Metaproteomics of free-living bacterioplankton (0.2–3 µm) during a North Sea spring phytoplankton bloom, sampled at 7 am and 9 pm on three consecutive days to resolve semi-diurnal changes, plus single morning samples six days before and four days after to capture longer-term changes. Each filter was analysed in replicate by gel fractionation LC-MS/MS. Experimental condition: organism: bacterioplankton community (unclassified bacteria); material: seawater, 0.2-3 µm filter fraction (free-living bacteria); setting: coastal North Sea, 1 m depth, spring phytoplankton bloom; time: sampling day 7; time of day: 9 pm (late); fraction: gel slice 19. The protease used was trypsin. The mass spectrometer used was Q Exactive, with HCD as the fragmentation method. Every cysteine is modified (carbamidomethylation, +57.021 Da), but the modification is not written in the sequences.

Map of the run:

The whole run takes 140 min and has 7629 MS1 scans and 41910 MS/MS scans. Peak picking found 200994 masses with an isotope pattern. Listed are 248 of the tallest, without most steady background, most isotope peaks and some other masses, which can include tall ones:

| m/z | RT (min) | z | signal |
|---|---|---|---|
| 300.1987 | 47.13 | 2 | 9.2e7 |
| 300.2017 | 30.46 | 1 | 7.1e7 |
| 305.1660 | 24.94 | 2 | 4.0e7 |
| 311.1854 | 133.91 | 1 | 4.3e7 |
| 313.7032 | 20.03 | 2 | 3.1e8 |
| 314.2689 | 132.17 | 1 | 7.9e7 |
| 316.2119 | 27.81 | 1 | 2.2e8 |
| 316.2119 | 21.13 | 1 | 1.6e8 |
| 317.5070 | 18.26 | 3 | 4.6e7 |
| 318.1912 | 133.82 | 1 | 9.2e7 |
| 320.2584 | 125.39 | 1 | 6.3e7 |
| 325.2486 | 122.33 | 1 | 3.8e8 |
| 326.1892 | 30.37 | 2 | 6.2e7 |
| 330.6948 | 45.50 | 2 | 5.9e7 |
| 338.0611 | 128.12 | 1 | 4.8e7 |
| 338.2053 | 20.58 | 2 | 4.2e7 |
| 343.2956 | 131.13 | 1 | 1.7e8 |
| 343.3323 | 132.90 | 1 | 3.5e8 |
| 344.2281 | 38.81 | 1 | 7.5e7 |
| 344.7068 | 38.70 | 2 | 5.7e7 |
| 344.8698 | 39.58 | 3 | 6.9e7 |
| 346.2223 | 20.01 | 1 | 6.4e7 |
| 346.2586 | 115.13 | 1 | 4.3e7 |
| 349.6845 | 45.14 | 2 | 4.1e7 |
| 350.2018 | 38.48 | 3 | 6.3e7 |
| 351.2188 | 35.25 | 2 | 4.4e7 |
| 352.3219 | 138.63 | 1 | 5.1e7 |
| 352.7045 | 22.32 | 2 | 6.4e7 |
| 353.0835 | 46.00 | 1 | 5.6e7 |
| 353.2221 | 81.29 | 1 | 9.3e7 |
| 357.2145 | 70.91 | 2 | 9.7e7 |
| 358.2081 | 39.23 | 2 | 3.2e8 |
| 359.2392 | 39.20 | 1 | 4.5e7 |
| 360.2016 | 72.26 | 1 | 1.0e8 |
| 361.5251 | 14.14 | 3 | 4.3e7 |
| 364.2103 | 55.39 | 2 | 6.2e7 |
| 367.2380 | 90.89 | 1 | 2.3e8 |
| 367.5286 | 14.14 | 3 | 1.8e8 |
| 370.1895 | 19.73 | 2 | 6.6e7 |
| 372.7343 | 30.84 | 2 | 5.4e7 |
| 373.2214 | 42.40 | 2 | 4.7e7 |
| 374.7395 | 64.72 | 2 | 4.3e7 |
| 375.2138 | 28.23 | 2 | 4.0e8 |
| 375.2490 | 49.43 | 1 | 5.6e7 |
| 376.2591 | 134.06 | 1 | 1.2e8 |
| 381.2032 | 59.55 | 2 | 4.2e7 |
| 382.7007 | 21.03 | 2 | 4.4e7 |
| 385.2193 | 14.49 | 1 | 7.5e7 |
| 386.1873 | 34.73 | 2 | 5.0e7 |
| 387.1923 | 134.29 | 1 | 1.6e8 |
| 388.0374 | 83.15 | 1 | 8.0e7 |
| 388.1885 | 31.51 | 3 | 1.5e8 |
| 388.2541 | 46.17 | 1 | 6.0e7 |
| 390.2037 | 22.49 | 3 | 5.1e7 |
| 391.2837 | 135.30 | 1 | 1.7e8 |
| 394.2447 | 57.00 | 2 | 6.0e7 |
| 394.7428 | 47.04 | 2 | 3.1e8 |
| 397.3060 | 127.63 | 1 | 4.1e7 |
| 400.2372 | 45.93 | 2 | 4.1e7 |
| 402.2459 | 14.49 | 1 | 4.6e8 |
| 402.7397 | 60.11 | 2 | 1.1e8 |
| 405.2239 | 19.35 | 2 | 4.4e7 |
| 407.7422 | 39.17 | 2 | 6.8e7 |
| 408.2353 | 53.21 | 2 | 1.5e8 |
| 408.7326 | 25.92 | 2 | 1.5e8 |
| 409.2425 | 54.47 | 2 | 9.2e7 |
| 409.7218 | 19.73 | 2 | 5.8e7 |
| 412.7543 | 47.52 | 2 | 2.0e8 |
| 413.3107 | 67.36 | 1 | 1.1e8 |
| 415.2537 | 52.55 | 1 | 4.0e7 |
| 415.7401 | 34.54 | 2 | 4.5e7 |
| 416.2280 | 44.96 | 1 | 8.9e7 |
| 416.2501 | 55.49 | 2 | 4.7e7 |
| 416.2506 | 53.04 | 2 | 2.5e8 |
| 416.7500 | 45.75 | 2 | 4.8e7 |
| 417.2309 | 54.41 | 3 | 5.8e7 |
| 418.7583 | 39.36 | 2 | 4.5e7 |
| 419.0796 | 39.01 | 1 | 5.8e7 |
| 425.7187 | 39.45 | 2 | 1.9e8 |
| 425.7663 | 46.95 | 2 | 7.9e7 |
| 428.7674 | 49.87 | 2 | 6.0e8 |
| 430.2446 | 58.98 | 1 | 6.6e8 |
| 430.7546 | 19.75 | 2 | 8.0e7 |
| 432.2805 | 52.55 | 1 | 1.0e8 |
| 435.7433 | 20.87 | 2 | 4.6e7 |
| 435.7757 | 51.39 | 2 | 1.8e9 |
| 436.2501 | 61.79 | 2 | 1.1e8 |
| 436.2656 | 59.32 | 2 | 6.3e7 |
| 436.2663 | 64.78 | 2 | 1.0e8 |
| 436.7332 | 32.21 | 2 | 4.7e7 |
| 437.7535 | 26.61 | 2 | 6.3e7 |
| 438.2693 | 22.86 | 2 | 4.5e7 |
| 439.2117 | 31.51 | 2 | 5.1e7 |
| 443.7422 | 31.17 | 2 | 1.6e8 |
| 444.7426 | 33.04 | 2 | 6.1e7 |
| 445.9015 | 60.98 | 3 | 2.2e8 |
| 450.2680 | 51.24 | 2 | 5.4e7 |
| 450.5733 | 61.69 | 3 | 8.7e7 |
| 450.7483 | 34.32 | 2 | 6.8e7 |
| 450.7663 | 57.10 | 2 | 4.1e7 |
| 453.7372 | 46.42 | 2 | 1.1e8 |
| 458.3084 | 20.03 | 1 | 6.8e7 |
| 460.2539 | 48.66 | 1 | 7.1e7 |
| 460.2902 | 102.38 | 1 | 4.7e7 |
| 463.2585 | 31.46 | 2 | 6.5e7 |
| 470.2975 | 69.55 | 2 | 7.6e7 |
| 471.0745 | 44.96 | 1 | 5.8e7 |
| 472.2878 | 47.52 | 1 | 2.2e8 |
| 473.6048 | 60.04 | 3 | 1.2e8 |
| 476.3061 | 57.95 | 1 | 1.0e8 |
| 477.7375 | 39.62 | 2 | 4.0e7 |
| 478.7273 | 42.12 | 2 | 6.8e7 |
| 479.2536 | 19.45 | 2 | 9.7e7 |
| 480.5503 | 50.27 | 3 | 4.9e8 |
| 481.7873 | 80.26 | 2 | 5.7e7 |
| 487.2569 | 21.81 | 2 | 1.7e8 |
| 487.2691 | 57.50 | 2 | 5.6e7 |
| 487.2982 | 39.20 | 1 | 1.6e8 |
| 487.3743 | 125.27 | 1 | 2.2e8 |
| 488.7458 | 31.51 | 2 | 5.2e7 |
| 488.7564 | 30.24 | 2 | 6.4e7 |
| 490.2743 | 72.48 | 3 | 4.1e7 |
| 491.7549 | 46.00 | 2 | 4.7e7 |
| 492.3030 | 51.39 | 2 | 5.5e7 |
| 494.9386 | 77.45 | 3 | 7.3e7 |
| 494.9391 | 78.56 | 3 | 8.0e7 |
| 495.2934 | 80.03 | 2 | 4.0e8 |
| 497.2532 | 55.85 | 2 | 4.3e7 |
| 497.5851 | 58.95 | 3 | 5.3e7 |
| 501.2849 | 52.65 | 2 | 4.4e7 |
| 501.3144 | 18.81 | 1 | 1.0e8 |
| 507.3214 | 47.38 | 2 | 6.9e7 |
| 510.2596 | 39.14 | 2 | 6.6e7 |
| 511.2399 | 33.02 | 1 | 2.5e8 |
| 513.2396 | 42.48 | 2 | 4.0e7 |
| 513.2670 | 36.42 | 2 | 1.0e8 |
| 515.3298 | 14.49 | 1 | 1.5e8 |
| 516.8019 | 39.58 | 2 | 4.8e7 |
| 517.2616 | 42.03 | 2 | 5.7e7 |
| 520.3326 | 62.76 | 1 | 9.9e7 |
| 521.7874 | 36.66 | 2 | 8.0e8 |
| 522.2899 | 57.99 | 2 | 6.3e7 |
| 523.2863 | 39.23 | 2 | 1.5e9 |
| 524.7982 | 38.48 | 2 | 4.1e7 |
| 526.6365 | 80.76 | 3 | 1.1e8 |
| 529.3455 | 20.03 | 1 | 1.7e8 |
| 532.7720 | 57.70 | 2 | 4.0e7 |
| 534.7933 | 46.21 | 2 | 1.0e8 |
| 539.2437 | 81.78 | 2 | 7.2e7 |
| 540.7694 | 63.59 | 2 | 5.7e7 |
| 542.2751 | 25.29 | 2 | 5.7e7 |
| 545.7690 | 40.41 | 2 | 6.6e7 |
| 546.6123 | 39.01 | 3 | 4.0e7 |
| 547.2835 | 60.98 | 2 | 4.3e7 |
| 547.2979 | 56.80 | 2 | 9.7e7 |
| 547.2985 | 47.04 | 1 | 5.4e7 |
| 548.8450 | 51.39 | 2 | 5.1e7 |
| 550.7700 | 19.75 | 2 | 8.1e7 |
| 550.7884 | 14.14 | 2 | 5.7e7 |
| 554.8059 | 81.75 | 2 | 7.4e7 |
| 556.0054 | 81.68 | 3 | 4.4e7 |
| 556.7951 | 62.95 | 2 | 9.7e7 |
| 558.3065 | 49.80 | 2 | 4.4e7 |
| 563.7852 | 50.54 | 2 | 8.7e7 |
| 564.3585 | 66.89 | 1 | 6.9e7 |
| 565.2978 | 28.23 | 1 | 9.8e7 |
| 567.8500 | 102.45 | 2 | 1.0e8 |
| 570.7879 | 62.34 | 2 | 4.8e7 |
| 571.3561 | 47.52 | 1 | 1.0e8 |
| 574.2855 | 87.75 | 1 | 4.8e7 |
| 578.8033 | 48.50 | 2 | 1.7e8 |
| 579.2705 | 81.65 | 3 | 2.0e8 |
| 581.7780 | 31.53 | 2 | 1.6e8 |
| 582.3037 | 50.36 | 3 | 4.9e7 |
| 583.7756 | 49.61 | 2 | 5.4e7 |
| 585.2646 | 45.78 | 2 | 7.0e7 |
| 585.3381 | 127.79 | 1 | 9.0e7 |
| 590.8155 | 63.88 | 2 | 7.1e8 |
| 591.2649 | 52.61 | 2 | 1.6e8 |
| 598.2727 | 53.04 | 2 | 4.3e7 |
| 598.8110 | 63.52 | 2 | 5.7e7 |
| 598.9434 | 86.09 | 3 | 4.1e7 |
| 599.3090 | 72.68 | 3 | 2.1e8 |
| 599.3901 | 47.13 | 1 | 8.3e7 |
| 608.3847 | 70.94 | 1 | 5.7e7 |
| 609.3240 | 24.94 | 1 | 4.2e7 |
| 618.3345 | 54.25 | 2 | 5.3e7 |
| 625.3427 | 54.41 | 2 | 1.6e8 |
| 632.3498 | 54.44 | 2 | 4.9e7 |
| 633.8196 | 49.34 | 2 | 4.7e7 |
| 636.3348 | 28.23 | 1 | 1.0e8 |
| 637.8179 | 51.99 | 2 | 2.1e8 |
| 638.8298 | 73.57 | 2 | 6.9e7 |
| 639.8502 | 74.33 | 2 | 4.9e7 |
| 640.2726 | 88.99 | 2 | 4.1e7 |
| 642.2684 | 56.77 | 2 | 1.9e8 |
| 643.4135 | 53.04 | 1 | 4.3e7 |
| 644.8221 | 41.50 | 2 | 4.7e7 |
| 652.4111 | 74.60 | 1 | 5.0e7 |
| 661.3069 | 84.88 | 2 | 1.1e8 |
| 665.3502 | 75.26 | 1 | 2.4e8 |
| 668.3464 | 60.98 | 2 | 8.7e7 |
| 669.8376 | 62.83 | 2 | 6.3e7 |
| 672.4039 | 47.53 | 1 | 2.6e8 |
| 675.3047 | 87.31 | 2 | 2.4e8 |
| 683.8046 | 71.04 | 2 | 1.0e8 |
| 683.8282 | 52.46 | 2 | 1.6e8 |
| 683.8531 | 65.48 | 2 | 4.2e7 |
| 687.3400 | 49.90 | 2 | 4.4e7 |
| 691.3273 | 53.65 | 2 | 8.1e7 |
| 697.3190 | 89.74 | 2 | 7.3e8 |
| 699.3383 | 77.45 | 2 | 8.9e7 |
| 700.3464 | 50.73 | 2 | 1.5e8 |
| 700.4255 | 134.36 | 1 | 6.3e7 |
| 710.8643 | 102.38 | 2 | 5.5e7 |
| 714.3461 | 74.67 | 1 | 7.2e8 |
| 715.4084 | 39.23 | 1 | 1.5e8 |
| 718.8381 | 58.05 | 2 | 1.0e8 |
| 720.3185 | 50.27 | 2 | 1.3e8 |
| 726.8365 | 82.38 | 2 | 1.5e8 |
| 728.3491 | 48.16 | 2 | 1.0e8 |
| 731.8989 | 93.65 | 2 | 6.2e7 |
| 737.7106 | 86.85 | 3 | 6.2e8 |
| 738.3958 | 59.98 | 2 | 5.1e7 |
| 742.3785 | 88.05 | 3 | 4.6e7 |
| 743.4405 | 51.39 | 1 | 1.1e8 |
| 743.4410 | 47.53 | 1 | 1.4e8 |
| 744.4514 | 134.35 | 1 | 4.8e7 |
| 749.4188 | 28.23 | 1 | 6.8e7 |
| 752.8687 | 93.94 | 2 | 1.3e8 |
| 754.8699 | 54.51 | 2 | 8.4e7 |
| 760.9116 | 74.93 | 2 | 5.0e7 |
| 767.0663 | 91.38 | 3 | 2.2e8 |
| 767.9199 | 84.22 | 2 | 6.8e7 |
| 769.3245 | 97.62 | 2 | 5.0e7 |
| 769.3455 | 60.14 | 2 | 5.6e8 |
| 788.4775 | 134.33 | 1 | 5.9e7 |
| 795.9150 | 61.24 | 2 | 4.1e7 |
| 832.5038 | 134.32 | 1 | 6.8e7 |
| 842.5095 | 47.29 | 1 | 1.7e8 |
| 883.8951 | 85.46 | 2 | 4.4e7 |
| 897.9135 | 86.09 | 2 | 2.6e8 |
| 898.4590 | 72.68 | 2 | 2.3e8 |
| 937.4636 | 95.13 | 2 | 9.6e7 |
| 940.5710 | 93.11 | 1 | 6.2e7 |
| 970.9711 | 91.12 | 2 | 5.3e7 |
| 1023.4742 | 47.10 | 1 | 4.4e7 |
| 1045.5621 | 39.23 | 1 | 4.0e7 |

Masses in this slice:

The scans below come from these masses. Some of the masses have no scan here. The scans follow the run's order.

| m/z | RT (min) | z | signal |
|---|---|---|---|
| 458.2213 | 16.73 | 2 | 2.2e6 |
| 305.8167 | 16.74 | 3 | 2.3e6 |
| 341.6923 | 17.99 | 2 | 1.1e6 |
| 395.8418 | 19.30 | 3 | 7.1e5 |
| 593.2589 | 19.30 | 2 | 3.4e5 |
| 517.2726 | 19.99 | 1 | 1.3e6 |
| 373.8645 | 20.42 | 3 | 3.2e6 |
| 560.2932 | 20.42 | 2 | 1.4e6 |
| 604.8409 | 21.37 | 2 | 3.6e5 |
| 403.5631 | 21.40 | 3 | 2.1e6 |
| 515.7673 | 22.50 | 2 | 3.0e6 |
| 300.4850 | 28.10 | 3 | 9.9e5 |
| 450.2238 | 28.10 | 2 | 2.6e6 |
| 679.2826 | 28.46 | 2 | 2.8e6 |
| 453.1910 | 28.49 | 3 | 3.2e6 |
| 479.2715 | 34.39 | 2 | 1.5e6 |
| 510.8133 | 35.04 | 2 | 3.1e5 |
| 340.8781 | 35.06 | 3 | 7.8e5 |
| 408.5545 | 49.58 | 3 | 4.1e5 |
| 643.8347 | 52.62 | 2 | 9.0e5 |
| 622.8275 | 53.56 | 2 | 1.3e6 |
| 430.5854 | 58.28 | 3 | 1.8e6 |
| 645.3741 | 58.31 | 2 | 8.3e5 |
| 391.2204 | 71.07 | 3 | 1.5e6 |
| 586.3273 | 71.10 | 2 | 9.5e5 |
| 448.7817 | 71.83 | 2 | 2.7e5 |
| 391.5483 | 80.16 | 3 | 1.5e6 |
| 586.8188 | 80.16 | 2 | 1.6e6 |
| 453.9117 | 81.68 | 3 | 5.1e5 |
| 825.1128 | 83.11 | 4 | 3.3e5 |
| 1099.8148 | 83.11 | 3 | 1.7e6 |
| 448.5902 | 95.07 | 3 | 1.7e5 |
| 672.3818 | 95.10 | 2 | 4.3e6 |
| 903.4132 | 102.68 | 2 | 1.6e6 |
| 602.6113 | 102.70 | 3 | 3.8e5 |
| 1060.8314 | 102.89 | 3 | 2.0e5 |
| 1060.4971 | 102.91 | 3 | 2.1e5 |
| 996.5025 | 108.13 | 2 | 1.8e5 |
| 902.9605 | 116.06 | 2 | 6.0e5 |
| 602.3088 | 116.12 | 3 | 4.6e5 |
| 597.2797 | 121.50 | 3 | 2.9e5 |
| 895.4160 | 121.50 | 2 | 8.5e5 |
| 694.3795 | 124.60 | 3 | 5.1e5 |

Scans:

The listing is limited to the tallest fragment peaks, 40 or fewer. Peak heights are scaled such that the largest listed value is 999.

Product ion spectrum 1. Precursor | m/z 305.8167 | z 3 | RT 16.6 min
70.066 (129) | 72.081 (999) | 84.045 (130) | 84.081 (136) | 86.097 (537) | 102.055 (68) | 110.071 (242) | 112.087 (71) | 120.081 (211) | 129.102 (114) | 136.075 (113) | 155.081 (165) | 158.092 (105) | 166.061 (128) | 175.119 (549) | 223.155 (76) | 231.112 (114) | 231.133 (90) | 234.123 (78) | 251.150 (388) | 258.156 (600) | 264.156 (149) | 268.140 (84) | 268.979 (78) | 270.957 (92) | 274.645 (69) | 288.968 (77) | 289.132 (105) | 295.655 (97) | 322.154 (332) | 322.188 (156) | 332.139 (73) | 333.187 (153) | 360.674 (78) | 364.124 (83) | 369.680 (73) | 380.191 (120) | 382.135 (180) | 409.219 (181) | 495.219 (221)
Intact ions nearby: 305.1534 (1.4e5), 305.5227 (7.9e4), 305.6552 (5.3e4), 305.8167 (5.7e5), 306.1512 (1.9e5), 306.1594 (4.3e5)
Annotation: -
Proposed peptides: no reliable match

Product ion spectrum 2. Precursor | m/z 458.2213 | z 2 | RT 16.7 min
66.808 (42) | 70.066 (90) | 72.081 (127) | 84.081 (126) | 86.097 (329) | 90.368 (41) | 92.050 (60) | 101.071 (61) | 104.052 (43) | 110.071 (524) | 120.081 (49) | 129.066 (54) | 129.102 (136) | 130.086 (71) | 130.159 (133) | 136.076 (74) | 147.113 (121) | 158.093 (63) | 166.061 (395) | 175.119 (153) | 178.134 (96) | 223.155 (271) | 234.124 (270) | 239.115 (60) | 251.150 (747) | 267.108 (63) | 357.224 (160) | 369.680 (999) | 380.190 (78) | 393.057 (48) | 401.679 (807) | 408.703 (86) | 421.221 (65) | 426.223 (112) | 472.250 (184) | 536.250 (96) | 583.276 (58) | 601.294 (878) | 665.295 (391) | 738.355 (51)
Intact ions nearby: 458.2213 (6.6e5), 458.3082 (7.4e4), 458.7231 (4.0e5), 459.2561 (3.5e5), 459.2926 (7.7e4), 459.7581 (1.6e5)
Annotation: -
Proposed peptides: none found

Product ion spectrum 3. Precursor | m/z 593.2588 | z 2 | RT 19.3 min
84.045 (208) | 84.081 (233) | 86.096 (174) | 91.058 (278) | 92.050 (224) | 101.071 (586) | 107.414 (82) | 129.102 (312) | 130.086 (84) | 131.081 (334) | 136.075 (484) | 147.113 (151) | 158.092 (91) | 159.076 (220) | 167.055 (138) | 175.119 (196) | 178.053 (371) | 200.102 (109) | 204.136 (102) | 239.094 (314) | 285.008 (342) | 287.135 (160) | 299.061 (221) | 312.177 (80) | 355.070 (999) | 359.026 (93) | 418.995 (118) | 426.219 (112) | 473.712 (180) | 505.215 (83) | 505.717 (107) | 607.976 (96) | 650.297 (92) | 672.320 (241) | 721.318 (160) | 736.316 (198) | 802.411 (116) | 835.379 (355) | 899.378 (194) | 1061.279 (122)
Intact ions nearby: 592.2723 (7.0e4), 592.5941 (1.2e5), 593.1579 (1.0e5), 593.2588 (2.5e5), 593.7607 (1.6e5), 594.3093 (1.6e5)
Annotation: 84.045 imm Q-NH3, 101.071 imm Q, 131.081 a(2), 136.075 imm Y, 158.092 y(1)-NH3, 159.076 b(2), 175.119 y(1), 287.135 b(3), 312.177 y(2), 426.219 y(3), 672.320 y(5)-CH4SO, 736.316 y(5), 835.379 y(6)-CH4SO, 899.378 y(6)
Proposed peptides:
- SAQYYM[+15.9949]NHR [confident]

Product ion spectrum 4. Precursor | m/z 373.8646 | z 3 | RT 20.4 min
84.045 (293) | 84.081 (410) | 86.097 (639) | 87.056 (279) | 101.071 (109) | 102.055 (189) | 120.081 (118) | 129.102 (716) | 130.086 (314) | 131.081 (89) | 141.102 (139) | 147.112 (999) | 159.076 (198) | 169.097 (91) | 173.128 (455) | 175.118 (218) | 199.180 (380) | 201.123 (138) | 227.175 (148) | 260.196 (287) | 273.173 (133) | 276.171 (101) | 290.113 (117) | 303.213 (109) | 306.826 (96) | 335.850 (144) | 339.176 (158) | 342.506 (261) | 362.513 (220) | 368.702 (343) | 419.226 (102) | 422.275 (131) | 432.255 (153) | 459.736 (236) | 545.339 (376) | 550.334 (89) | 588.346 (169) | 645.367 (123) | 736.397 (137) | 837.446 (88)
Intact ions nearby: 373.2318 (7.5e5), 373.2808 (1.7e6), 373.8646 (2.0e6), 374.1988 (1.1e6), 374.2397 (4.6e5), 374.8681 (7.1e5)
Annotation: 84.045 imm E-H2O, 84.081 imm K-NH3, 87.056 a(1), 101.071 imm Q, 102.055 imm E, 120.081 imm F, 129.102 y(1)-H2O, 130.086 y(1)-NH3, 147.112 y(1), 335.850 y(9)+++, 368.702 y(6)++, 419.226 y(7)++, 422.275 y(3), 550.334 y(4), 736.397 y(6), 837.446 y(7)
Proposed peptides:
- NPATGEQFKK [confident]

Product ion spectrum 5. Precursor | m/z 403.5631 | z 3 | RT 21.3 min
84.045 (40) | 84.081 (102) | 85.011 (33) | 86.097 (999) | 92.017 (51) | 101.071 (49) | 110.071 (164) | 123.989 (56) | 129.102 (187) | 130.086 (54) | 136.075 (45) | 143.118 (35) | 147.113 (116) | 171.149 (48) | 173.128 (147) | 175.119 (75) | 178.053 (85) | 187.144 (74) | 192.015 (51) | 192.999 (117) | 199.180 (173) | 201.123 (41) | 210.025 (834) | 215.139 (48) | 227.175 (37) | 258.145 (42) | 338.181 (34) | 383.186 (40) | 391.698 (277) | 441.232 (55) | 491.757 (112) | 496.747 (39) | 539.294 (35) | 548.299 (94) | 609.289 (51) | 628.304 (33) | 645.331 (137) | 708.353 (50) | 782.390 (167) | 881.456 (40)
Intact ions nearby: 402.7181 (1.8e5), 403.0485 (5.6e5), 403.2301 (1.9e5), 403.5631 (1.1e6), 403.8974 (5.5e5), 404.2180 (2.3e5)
Annotation: 84.045 imm Q-NH3, 84.081 imm K-NH3, 86.097 imm L/I, 101.071 imm Q, 110.071 imm H, 129.102 y(1)-H2O, 130.086 y(1)-NH3, 147.113 y(1), 173.128 internal-TV-CO, 187.144 internal-LT-CO, 199.180 a(2), 201.123 internal-TV, 215.139 internal-LT, 227.175 b(2), 258.145 y(2)-NH3, 338.181 internal-TVH, 383.186 y(6)-NH3++, 391.698 y(6)++, 441.232 y(7)++, 491.757 y(8)++, 539.294 y(9)-H2O++, 548.299 y(9)++, 628.304 y(5)-NH3, 645.331 y(5), 782.390 y(6), 881.456 y(7)
Proposed peptides:
- ILTVHNQQQK [confident]

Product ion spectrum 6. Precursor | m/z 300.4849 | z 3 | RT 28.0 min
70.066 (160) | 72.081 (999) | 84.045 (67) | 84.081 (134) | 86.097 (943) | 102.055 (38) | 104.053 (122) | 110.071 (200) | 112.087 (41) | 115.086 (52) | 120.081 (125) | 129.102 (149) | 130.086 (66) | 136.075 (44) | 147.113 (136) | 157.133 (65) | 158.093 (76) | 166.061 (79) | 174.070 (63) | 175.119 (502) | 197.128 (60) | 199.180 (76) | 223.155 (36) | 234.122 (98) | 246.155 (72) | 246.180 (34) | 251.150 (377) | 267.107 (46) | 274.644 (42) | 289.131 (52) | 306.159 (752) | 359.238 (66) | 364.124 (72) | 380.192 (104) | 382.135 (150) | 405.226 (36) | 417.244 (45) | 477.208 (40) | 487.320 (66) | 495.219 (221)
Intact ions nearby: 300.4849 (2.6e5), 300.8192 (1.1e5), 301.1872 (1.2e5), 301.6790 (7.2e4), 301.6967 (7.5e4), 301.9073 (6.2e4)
Annotation: -
Proposed peptides: no confident match

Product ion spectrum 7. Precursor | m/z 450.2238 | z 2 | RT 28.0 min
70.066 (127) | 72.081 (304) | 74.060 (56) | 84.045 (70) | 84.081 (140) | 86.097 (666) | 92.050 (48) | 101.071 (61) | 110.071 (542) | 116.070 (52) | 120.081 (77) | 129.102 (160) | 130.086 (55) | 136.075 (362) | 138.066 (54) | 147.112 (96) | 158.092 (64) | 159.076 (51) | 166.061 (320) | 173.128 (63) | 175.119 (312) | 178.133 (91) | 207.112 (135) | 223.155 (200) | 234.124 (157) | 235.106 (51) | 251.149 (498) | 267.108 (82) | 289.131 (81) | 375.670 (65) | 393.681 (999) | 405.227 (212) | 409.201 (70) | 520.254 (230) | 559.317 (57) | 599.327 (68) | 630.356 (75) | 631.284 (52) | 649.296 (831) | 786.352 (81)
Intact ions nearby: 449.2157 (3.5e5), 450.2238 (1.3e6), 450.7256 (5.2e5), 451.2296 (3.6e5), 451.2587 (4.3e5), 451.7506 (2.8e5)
Annotation: -
Proposed peptides: no confident match

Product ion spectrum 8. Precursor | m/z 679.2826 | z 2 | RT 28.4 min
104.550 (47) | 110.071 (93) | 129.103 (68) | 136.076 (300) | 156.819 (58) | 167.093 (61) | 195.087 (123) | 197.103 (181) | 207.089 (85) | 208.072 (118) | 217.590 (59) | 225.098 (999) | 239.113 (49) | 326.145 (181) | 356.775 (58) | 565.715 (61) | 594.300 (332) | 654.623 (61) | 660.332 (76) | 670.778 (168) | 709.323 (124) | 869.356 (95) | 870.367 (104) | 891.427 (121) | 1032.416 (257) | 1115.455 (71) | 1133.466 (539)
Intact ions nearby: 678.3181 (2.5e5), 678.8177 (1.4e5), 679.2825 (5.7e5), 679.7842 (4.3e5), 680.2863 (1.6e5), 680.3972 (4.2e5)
Annotation: 110.071 imm H, 136.076 imm Y, 197.103 a(2), 207.089 b(2)-H2O, 225.098 b(2), 239.113 internal-HT, 326.145 b(3), 594.300 y(4), 709.323 y(5), 869.356 y(6), 870.367 y(6) isotope, 1032.416 y(7), 1115.455 y(8)-H2O, 1133.466 y(8)
Proposed peptides:
- SHTYCDYRQQ [confident]

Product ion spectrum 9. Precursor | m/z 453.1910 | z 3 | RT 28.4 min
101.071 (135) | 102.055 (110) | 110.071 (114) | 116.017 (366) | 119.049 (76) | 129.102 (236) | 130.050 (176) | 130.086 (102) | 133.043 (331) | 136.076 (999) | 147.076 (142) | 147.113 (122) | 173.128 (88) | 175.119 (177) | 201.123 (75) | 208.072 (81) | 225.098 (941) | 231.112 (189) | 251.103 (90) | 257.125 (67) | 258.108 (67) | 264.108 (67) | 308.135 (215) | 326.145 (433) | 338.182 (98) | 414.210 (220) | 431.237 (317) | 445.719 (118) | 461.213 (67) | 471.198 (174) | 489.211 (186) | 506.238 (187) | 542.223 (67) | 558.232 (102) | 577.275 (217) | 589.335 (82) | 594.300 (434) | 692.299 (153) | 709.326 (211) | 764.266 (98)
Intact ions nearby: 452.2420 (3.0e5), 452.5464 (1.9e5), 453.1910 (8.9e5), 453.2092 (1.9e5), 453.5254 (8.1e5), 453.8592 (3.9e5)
The same neutral mass as scan 8, at another charge and at about the same time. The peaks in common include that scan's b(2), b(3), y(4) and y(5).
Annotation: 101.071 imm Q, 110.071 imm H, 130.050 y(1)-NH3, 133.043 imm C(cam), 136.076 imm Y, 147.076 y(1), 225.098 b(2), 257.125 y(2)-H2O, 258.108 y(2)-NH3, 308.135 b(3)-H2O, 326.145 b(3), 414.210 y(3)-NH3, 431.237 y(3), 461.213 a(4), 471.198 b(4)-H2O, 489.211 b(4), 542.223 b(8)++, 558.232 y(8)-H2O++, 577.275 y(4)-NH3, 594.300 y(4), 692.299 y(5)-NH3, 709.326 y(5), 764.266 b(6)
Proposed peptides:
- SHTYCDYRQQ [confident]

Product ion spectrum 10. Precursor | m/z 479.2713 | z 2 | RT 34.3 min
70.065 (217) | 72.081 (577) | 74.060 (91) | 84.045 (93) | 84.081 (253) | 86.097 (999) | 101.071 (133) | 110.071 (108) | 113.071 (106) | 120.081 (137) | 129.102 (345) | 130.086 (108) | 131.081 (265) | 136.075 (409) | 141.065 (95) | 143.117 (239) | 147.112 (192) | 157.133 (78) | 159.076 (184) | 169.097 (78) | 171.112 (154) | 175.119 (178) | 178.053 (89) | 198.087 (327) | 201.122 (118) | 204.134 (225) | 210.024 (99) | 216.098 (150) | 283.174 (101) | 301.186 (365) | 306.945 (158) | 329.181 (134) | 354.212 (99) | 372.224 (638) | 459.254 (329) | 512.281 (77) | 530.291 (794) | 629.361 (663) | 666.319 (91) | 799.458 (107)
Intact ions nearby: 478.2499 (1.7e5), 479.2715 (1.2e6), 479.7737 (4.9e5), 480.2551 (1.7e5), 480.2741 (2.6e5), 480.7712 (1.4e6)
Annotation: 70.065 imm P, 72.081 imm V, 74.060 imm T, 84.081 imm K-NH3, 86.097 imm L/I, 129.102 y(1)-H2O, 130.086 y(1)-NH3, 131.081 a(2), 141.065 b(2)-H2O, 143.117 internal-GL-CO, 147.112 y(1), 159.076 b(2), 169.097 internal-PA, 171.112 internal-GL, 198.087 b(3)-H2O, 204.134 y(2), 216.098 b(3), 301.186 a(4), 329.181 b(4), 354.212 y(4)-H2O, 372.224 y(4), 459.254 y(5), 512.281 y(6)-H2O, 530.291 y(6), 629.361 y(7), 799.458 y(9)
Proposed peptides:
- GTGLVASPAGK [confident]

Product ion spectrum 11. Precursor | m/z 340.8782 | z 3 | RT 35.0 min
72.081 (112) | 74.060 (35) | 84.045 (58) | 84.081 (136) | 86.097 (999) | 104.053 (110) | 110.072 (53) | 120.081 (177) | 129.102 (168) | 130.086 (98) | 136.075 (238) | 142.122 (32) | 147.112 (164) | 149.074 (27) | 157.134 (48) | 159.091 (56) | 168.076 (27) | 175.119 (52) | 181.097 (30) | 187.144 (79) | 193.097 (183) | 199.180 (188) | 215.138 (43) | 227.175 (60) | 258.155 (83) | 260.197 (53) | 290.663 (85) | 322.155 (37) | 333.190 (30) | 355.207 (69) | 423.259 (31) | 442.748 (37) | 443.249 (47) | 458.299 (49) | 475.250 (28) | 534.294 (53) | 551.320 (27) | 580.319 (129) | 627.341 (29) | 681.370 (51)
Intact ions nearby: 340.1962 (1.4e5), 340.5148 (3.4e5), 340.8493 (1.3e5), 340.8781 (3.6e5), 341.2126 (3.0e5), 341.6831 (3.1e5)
Annotation: 74.060 y(1)++, 84.045 imm Q-NH3, 84.081 imm K-NH3, 86.097 imm L/I, 110.072 imm H, 129.102 y(1)-H2O, 130.086 y(1)-NH3, 147.112 y(1), 187.144 internal-LT-CO, 199.180 a(2), 215.138 internal-LT, 227.175 b(2), 290.663 y(5)++, 355.207 y(3), 580.319 y(5), 681.370 y(6)
Proposed peptides:
- IILTPQHAK [confident]

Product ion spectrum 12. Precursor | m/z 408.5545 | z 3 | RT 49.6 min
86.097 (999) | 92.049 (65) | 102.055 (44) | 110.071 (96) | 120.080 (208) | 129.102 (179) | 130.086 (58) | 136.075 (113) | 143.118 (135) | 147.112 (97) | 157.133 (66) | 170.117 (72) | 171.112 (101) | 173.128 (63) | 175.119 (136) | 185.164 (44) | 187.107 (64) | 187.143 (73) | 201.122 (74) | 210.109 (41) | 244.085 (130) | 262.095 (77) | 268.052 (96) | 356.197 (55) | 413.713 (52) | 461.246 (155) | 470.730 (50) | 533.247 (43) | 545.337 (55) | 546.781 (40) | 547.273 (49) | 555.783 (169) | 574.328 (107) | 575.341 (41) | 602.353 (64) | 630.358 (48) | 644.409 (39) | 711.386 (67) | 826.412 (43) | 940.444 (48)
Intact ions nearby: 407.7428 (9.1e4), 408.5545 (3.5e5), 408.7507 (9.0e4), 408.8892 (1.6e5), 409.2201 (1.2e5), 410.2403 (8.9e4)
Annotation: 86.097 imm L/I, 110.071 imm H, 143.118 a(2), 171.112 b(2), 173.128 internal-LS-CO, 175.119 y(1), 201.122 internal-LS, 356.197 y(6)++, 413.713 y(7)++, 461.246 y(4), 470.730 y(8)++, 546.781 y(10)-H2O++, 547.273 y(10)-NH3++, 555.783 y(10)++, 574.328 y(5), 711.386 y(6), 826.412 y(7)
Proposed peptides:
- LGLNDHLSAQR [confident]

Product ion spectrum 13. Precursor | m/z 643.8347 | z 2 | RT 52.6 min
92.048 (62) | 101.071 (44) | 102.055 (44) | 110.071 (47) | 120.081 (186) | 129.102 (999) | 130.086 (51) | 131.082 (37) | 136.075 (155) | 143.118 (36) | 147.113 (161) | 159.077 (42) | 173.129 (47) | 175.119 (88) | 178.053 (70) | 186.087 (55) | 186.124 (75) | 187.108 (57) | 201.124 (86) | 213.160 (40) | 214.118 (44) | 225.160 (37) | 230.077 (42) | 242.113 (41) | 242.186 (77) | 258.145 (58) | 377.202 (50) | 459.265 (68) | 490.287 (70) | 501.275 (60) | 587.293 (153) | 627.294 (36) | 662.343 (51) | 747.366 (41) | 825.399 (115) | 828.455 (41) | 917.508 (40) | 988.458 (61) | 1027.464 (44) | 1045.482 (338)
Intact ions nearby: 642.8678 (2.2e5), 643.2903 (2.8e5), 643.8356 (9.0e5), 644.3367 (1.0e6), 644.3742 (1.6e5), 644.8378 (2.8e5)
Annotation: 102.055 imm E, 129.102 y(1)-H2O, 130.086 y(1)-NH3, 136.075 imm Y, 147.113 y(1), 225.160 b(2)-NH3, 242.186 b(2), 258.145 y(2)-H2O, 377.202 y(3), 490.287 y(4), 587.293 y(10)++, 825.399 y(7), 988.458 y(8), 1027.464 y(9)-H2O, 1045.482 y(9)
Proposed peptides:
- LKGYYGDLTEK [confident]

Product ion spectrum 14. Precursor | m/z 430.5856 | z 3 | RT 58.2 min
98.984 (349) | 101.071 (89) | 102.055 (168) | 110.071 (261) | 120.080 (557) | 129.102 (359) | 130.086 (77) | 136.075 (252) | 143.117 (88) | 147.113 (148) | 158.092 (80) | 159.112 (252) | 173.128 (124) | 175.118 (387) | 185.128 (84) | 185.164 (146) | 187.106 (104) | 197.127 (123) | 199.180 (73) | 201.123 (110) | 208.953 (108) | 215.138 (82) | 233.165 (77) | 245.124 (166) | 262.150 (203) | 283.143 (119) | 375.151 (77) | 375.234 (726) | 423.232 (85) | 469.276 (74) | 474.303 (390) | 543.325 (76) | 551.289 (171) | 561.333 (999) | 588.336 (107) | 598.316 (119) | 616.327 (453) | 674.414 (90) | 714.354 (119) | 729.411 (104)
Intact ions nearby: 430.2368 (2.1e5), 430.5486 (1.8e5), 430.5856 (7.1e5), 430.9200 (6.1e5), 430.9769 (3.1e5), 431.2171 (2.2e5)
Annotation: 102.055 imm E, 158.092 y(1)-NH3, 159.112 internal-SV-CO, 173.128 internal-LS-CO, 175.118 y(1), 187.106 internal-SV, 201.123 internal-LS, 245.124 y(2)-NH3, 262.150 y(2), 375.151 internal-SASE, 375.234 y(3), 469.276 b(5)-H2O, 474.303 y(4), 543.325 y(5)-H2O, 561.333 y(5), 588.336 a(6), 598.316 b(6)-H2O, 616.327 b(6), 674.414 y(6), 729.411 b(7)
Proposed peptides:
- KLSASEISVISR [confident]

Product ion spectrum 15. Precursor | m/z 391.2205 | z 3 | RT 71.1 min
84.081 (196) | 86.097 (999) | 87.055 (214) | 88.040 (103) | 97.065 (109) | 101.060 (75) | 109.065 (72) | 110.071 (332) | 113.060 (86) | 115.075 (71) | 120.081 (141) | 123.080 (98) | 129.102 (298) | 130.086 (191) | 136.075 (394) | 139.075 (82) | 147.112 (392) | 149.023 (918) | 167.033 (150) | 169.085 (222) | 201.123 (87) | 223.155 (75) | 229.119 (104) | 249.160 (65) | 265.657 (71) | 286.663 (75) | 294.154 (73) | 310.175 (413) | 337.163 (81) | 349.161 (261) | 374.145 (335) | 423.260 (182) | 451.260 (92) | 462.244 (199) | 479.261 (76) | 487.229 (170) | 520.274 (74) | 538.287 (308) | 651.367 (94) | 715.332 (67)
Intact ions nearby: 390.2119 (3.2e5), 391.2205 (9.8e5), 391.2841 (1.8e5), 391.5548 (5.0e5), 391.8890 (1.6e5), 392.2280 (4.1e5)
Annotation: 84.081 imm K-NH3, 86.097 imm L/I, 87.055 a(1), 88.040 imm D, 110.071 imm H, 129.102 y(1)-H2O, 130.086 y(1)-NH3, 136.075 imm Y, 147.112 y(1), 201.123 internal-ID-CO, 229.119 internal-ID, 294.154 internal-GVH, 310.175 y(2), 423.260 y(3), 451.260 y(7)++, 479.261 internal-HIID, 520.274 y(4)-H2O, 538.287 y(4), 651.367 y(5)
Proposed peptides:
- NGVHIIDLYK [confident]

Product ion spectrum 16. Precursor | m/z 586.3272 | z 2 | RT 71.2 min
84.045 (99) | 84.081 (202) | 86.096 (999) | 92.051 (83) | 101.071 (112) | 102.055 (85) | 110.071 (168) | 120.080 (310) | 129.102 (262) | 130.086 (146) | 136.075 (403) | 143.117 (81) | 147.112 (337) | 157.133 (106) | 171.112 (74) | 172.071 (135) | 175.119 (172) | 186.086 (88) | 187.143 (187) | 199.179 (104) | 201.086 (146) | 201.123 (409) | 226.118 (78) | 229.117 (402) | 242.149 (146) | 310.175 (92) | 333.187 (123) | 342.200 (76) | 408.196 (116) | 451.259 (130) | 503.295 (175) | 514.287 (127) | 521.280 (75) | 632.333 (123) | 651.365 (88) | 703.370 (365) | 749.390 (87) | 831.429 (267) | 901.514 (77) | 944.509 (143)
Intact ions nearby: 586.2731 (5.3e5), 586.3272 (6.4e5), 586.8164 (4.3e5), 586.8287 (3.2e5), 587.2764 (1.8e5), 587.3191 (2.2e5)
The same neutral mass as scan 15, in a different charge state and at about the same time. Shared peaks include scan 15's y(1), y(2), y(5) and y(7)++.
Annotation: 84.081 imm K-NH3, 86.096 imm L/I, 110.071 imm H, 129.102 y(1)-H2O, 130.086 y(1)-NH3, 136.075 imm Y, 147.112 y(1), 172.071 b(2), 310.175 y(2), 342.200 internal-IID, 408.196 b(4), 451.259 y(7)++, 521.280 b(5), 651.365 y(5), 749.390 b(7), 901.514 y(7)
Proposed peptides:
- NGVHIIDLYK [confident]

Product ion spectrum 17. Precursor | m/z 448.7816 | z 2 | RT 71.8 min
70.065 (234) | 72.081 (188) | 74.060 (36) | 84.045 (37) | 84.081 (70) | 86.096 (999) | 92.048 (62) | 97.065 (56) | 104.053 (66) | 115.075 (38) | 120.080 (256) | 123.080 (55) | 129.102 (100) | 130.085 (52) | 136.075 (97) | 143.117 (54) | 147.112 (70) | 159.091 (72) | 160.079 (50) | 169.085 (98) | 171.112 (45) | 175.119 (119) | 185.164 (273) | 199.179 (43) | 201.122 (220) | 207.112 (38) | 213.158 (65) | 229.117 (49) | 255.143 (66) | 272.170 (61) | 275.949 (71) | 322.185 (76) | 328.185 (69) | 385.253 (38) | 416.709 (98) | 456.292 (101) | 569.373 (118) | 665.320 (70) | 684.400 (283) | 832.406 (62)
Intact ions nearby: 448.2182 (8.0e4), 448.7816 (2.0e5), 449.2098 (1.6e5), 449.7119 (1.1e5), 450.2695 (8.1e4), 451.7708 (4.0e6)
Annotation: 70.065 imm P, 72.081 imm V, 86.096 imm L/I, 175.119 y(1), 185.164 a(2), 201.122 internal-N[+0.9840]I-CO, 213.158 b(2), 229.117 internal-N[+0.9840]I, 255.143 y(2)-NH3, 272.170 y(2), 328.185 b(3), 385.253 y(3), 456.292 y(4), 569.373 y(5), 684.400 y(6)
Proposed peptides:
- LVN[+0.9840]IALPR [confident]

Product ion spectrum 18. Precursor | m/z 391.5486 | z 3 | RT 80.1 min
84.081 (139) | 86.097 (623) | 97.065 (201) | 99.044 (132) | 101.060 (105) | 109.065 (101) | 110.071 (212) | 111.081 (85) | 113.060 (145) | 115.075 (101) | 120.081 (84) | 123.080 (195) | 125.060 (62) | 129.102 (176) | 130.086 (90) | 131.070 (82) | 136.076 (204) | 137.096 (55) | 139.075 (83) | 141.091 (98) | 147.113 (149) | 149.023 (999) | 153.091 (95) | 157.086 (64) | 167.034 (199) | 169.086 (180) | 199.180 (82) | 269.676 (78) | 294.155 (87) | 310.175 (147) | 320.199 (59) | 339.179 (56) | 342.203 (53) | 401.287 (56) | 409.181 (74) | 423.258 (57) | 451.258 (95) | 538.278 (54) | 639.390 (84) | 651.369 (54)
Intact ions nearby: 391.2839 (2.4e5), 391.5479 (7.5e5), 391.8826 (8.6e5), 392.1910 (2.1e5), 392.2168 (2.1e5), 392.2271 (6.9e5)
Compared with scan 16, this peptide measures about 0.98 Da heavier. Shared peaks include scan 16's y(1), y(2), y(5) and y(7)++. Shifted by that mass: scan 16's b(4) to 409.181.
Annotation: 84.081 imm K-NH3, 86.097 imm L/I, 110.071 imm H, 129.102 y(1)-H2O, 130.086 y(1)-NH3, 136.076 imm Y, 147.113 y(1), 294.155 internal-GVH, 310.175 y(2), 342.203 internal-IID, 409.181 b(4), 423.258 y(3), 451.258 y(7)++, 538.278 y(4), 651.369 y(5)
Proposed peptides:
- N[+0.9840]GVHIIDLYK [probable]

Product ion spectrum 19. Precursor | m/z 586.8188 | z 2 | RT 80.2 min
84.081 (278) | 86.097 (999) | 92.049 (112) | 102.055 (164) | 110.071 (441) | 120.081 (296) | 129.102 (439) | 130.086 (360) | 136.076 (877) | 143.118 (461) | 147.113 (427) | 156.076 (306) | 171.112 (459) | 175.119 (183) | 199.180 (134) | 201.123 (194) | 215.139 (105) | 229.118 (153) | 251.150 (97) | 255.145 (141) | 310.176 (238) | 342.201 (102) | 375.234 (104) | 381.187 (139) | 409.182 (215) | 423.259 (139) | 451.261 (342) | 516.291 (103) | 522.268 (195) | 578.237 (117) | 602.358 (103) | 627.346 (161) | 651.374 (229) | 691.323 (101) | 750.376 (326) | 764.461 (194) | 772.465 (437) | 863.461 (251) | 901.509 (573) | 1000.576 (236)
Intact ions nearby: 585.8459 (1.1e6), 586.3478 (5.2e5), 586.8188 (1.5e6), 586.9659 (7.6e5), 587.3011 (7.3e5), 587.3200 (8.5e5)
The same neutral mass as scan 18, at another charge and at about the same time. Shared peaks include that scan's b(4), y(1), y(2), y(3), y(5) and y(7)++.
Annotation: 84.081 imm K-NH3, 86.097 imm L/I, 110.071 imm H, 129.102 y(1)-H2O, 130.086 y(1)-NH3, 136.076 imm Y, 147.113 y(1), 201.123 internal-ID-CO, 229.118 internal-ID, 251.150 internal-HI, 310.176 y(2), 342.201 internal-IID, 381.187 a(4), 409.182 b(4), 423.259 y(3), 451.261 y(7)++, 522.268 b(5), 651.374 y(5), 750.376 b(7), 764.461 y(6), 863.461 b(8), 901.509 y(7), 1000.576 y(8)
Proposed peptides:
- N[+0.9840]GVHIIDLYK [probable]

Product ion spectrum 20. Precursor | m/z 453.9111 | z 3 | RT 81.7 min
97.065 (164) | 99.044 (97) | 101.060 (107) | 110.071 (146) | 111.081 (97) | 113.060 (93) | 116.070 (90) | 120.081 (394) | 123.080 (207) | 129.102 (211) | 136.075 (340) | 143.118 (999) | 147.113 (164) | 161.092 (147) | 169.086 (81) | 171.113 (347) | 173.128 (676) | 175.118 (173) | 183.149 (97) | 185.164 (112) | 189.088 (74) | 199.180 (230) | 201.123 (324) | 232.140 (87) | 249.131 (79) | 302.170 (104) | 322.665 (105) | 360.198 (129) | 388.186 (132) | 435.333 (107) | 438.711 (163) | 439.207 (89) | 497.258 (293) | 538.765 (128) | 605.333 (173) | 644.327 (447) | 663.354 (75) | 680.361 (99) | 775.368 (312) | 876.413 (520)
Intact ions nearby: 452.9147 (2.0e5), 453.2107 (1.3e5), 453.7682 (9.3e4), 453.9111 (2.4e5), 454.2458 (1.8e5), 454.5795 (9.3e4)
Annotation: 110.071 imm H, 120.081 imm F, 143.118 a(2), 171.113 b(2), 173.128 internal-LS-CO, 175.118 y(1), 201.123 internal-LS, 232.140 y(2), 249.131 y(4)++, 302.170 internal-SLT, 322.665 y(5)++, 360.198 y(3), 388.186 y(6)++, 438.711 y(7)++, 497.258 y(4), 538.765 y(9)++, 644.327 y(5), 680.361 precursor++, 775.368 y(6), 876.413 y(7)
Proposed peptides:
- AVLSLTMFHQGR [confident]

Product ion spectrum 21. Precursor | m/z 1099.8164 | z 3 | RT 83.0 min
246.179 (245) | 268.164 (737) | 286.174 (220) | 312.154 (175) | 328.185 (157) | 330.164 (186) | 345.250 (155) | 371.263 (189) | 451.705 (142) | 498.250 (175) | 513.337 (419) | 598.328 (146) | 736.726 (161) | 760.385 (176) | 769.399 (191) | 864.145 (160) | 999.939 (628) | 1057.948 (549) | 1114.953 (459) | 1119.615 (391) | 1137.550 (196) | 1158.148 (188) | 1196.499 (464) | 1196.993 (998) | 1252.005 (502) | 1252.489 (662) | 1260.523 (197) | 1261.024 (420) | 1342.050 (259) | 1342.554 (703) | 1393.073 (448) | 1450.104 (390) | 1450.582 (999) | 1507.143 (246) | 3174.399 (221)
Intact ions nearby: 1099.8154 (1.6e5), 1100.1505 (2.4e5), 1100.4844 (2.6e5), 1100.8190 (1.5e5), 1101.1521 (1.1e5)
Annotation: 246.179 y(2), 268.164 b(3)-H2O, 286.174 b(3), 312.154 internal-LDT-H2O, 328.185 internal-VLD, 330.164 internal-LDT, 345.250 y(3), 513.337 y(5), 760.385 b(7)-H2O, 999.939 y(18)++, 1114.953 y(20)++, 1119.615 y(10), 1196.499 y(21)++, 1196.993 y(21)++ isotope, 1252.005 y(22)-NH3++, 1260.523 y(22)++, 1261.024 y(22)++ isotope, 1342.050 y(23)++, 1342.554 y(23)++ isotope, 1393.073 b(24)++, 1450.104 y(25)++
Proposed peptides:
- VSVLDTYQYDDGCESCGNDSFSREPAVVK [probable]

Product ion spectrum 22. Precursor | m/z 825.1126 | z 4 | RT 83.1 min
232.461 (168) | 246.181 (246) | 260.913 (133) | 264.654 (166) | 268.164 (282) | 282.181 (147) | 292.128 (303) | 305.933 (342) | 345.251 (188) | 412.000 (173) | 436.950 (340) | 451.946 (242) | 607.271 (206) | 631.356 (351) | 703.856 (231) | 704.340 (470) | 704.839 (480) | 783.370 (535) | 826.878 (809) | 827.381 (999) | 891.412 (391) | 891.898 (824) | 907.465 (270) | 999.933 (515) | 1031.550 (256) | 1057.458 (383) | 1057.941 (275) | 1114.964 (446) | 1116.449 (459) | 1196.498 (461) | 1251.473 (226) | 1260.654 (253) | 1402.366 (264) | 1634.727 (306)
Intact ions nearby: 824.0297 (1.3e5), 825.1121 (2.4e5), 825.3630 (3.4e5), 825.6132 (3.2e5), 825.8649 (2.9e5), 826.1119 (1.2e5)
The same neutral mass as scan 21, at another charge and at about the same time. The peaks in common include that scan's y(2), y(3), y(18)++, y(20)++ and y(21)++.
Annotation: 246.181 y(2), 268.164 b(3)-H2O, 345.251 y(3), 783.370 y(14)++, 826.878 y(15)++, 827.381 y(15)++ isotope, 891.412 y(16)++, 999.933 y(18)++, 1057.458 y(19)++, 1114.964 y(20)++, 1196.498 y(21)++, 1634.727 y(15)-H2O
Proposed peptides:
- VSVLDTYQYDDGCESCGNDSFSREPAVVK [probable]

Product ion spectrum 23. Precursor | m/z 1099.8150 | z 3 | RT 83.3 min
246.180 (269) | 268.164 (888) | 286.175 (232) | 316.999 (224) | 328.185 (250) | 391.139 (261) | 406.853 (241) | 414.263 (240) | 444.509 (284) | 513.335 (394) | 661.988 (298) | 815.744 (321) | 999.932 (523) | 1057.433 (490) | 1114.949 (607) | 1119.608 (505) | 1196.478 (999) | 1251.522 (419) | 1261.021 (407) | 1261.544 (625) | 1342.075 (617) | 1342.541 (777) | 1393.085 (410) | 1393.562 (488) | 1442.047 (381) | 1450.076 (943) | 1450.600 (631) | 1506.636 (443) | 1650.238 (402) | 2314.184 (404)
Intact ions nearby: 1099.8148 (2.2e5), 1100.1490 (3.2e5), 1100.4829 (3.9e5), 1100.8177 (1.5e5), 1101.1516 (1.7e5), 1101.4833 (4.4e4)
The same neutral mass as scan 22, at another charge and at about the same time. Shared peaks include scan 22's y(2), y(18)++, y(20)++ and y(21)++.
Annotation: 246.180 y(2), 268.164 b(3)-H2O, 286.175 b(3), 328.185 internal-VLD, 513.335 y(5), 999.932 y(18)++, 1057.433 y(19)++, 1114.949 y(20)++, 1119.608 y(10), 1196.478 y(21)++, 1251.522 y(22)-H2O++, 1342.075 y(23)++, 1450.076 y(25)++, 1506.636 y(26)++
Proposed peptides:
- VSVLDTYQYDDGCESCGNDSFSREPAVVK [probable]

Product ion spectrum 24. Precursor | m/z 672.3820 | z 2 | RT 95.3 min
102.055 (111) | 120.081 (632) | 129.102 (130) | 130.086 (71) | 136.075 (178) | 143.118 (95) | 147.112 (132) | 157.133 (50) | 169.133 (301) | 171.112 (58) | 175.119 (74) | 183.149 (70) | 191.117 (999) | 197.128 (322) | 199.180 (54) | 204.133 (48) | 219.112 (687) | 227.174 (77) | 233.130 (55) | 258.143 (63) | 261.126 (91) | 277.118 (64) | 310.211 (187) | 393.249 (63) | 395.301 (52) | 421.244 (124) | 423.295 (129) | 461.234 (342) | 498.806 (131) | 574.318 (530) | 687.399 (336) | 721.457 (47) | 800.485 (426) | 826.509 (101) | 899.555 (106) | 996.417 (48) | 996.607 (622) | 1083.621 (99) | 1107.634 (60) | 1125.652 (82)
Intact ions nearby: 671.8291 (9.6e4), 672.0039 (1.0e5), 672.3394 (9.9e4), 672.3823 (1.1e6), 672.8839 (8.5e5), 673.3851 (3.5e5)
Annotation: 102.055 imm E, 120.081 imm F, 129.102 y(1)-H2O, 130.086 y(1)-NH3, 143.118 internal-LG-CO, 147.112 y(1), 169.133 internal-PV-CO, 171.112 internal-LG, 191.117 a(2), 197.128 internal-PV, 199.180 internal-LI-CO, 219.112 b(2), 227.174 internal-LI, 258.143 y(2)-H2O, 277.118 internal-FE, 310.211 internal-PVL, 423.295 internal-PVLI, 461.234 y(4), 498.806 y(9)++, 574.318 y(5), 687.399 y(6), 800.485 y(7), 899.555 y(8), 996.607 y(9), 1107.634 y(10)-H2O, 1125.652 y(10)
Proposed peptides:
- AFEPVLILGQEK [confident]

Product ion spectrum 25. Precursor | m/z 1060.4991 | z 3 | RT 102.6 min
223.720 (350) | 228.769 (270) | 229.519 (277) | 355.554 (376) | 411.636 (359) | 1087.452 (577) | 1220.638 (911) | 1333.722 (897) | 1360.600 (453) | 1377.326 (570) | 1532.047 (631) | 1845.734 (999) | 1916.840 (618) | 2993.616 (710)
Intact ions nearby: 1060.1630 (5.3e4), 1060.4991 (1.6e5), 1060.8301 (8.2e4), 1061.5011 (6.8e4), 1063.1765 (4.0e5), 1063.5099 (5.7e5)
Annotation: 1087.452 y(9), 1220.638 b(10), 1333.722 b(11), 1360.600 y(12), 1845.734 y(17)
Proposed peptides:
- LRTSSTFQWLIPDSADTTATSTNCAYDR with an M+1 precursor [possible]

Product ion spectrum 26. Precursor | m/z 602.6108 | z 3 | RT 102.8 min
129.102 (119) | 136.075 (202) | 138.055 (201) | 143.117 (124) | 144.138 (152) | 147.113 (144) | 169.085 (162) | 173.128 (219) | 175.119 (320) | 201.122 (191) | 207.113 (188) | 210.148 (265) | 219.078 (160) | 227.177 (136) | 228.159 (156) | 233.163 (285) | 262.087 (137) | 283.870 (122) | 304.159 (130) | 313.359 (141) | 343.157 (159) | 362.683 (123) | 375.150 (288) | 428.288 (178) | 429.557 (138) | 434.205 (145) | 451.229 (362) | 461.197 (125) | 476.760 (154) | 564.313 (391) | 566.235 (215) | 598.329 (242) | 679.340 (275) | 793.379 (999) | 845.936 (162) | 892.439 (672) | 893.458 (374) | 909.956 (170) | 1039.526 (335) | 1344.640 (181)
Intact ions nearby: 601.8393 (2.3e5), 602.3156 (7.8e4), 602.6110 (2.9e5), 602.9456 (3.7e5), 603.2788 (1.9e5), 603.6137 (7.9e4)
Annotation: 173.128 internal-SI-CO, 175.119 y(1), 201.122 internal-SI, 219.078 b(2), 262.087 internal-M[+15.9949]N, 304.159 y(2), 434.205 y(3)-NH3, 451.229 y(3), 564.313 y(4), 566.235 b(5), 679.340 y(5), 793.379 y(6), 892.439 y(7), 1039.526 y(8)
Proposed peptides:
- AM[+15.9949]SIM[+15.9949]NSFVNDLFER [confident]

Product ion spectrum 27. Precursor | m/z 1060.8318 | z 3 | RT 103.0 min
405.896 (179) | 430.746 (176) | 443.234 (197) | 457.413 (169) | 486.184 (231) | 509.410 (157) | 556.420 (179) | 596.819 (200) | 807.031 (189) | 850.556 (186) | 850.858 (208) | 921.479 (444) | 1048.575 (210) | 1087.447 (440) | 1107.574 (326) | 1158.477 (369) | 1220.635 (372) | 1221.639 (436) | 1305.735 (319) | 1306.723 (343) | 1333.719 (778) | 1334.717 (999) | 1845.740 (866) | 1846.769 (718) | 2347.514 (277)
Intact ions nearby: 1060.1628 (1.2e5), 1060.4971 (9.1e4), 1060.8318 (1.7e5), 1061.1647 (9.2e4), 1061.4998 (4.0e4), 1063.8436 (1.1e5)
Annotation: 486.184 internal-PDSAD, 921.479 b(8), 1087.447 y(9), 1107.574 b(9), 1158.477 y(10), 1220.635 b(10), 1221.639 b(10) isotope, 1333.719 b(11), 1334.717 b(11) isotope, 1845.740 y(17)
Proposed peptides:
- LRTSSTFQWLIPDSADTTATSTNCAYDR with an M+2 precursor [possible]

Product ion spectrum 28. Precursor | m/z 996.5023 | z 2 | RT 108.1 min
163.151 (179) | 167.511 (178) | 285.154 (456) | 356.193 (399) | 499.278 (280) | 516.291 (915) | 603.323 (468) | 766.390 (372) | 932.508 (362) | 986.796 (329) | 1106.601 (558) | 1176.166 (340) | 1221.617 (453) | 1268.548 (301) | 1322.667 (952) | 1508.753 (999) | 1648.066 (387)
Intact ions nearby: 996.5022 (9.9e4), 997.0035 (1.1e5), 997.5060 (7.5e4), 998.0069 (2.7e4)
Annotation: 285.154 b(3), 356.193 b(4), 516.291 y(4), 603.323 y(5), 766.390 y(6), 1106.601 y(10), 1221.617 y(11), 1322.667 y(12), 1508.753 y(13)
Proposed peptides:
- GLNAQWTDGGLLYSPPFR [confident]

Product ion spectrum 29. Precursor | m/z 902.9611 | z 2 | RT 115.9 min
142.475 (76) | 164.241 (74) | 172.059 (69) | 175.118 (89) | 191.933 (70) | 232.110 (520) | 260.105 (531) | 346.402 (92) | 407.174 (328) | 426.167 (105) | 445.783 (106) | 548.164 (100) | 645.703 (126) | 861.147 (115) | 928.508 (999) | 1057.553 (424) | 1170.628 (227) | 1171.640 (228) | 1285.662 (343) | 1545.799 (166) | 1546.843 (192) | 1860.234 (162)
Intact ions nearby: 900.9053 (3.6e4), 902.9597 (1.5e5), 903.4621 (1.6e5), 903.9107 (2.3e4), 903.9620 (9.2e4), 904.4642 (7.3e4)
Annotation: 175.118 y(1), 232.110 a(2), 260.105 b(2), 407.174 b(3), 928.508 y(8), 1057.553 y(9), 1170.628 y(10), 1171.640 y(10) isotope, 1285.662 y(11), 1545.799 y(13)
Proposed peptides:
- CVFLDLEPTVIDEVR [confident]

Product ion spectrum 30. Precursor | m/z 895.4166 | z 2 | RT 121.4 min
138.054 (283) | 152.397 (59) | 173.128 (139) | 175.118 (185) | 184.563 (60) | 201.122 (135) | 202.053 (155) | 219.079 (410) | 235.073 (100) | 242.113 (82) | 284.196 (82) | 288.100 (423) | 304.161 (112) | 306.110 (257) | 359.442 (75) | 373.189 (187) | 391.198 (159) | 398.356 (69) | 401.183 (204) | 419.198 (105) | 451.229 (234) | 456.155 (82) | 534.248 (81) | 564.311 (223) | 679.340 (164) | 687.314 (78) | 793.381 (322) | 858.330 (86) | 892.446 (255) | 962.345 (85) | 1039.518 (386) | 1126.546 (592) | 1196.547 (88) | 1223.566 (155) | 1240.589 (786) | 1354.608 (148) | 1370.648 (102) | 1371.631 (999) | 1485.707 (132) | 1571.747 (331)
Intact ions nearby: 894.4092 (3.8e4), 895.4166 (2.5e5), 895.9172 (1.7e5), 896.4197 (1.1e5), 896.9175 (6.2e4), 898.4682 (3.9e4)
Relative to scan 26, the neutral mass is about 15.99 Da lighter. Shared peaks include that scan's y(1), y(2), y(3), y(4), y(5), y(6), y(7) and y(8).
Annotation: 173.128 internal-SI-CO, 175.118 y(1), 201.122 internal-SI, 219.079 b(2), 235.073 internal-M[+15.9949]S, 242.113 b(3)-CH4SO, 288.100 b(3)-H2O, 304.161 y(2), 306.110 b(3), 391.198 a(4), 401.183 b(4)-H2O, 419.198 b(4), 451.229 y(3), 564.311 y(4), 679.340 y(5), 687.314 b(7)-CH4SO, 793.381 y(6), 892.446 y(7), 1039.518 y(8), 1126.546 y(9), 1223.566 y(10)-NH3, 1240.589 y(10), 1354.608 y(11)-NH3, 1371.631 y(11), 1571.747 y(13)
Proposed peptides:
- AM[+15.9949]SIMNSFVNDLFER [confident]

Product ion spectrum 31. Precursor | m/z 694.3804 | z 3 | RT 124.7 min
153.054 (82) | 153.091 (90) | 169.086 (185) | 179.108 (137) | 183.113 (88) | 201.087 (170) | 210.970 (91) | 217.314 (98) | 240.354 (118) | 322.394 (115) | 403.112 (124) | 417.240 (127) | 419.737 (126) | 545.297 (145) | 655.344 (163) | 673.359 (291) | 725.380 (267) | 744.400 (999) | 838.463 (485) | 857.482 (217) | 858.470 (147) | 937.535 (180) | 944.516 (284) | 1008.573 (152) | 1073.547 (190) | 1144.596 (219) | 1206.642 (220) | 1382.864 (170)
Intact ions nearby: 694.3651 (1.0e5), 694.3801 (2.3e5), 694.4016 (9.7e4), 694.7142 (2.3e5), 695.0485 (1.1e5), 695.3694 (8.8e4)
Annotation: 201.087 internal-AE, 417.240 y(3), 419.737 b(8)++, 545.297 y(4), 655.344 y(5)-H2O, 673.359 y(5), 725.380 b(7), 744.400 y(6), 838.463 b(8), 857.482 y(7), 937.535 b(9), 944.516 y(8), 1008.573 b(10), 1073.547 y(9), 1144.596 y(10), 1206.642 b(12)-H2O
Proposed peptides:
- KPEIDAALVAESIAQQLER [confident]

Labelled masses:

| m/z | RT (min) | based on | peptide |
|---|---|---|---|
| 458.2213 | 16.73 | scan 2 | unknown |
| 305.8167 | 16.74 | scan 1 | unknown |
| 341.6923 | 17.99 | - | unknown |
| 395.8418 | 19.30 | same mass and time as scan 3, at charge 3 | SAQYYM[+15.9949]NHR |
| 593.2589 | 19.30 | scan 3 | SAQYYM[+15.9949]NHR |
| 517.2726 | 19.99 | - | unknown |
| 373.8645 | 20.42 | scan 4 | NPATGEQFKK |
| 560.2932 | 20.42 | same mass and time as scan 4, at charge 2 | NPATGEQFKK |
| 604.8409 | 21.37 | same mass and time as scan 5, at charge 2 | ILTVHNQQQK |
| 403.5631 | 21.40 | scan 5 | ILTVHNQQQK |
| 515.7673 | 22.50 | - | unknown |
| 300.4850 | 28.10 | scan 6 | unknown |
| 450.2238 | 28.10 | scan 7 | unknown |
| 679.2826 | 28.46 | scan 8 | SHTYCDYRQQ |
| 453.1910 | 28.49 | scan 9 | SHTYCDYRQQ |
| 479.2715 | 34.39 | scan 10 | GTGLVASPAGK |
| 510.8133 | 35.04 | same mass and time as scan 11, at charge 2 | IILTPQHAK |
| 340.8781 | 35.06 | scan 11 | IILTPQHAK |
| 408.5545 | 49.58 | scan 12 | LGLNDHLSAQR |
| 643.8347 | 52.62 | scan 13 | LKGYYGDLTEK |
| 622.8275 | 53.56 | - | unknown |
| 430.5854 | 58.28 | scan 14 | KLSASEISVISR |
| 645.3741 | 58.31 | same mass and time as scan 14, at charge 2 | KLSASEISVISR |
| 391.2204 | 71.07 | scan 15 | NGVHIIDLYK |
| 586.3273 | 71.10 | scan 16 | NGVHIIDLYK |
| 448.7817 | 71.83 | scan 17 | LVN[+0.9840]IALPR |
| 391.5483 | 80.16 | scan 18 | N[+0.9840]GVHIIDLYK |
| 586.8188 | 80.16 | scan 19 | N[+0.9840]GVHIIDLYK |
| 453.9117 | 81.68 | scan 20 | AVLSLTMFHQGR |
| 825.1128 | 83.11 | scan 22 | VSVLDTYQYDDGCESCGNDSFSREPAVVK |
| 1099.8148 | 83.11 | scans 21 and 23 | VSVLDTYQYDDGCESCGNDSFSREPAVVK |
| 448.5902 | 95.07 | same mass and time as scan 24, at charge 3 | AFEPVLILGQEK |
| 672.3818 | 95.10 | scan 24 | AFEPVLILGQEK |
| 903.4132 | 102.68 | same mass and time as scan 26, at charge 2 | AM[+15.9949]SIM[+15.9949]NSFVNDLFER |
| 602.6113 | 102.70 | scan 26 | AM[+15.9949]SIM[+15.9949]NSFVNDLFER |
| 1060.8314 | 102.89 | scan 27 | LRTSSTFQWLIPDSADTTATSTNCAYDR with an M+2 precursor (uncertain) |
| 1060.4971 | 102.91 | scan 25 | LRTSSTFQWLIPDSADTTATSTNCAYDR with an M+1 precursor (uncertain) |
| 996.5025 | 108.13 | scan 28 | GLNAQWTDGGLLYSPPFR |
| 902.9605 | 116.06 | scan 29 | CVFLDLEPTVIDEVR |
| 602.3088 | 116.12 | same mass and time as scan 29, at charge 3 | CVFLDLEPTVIDEVR |
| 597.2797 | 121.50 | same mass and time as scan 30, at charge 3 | AM[+15.9949]SIMNSFVNDLFER |
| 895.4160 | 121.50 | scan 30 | AM[+15.9949]SIMNSFVNDLFER |
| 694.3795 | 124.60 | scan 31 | KPEIDAALVAESIAQQLER |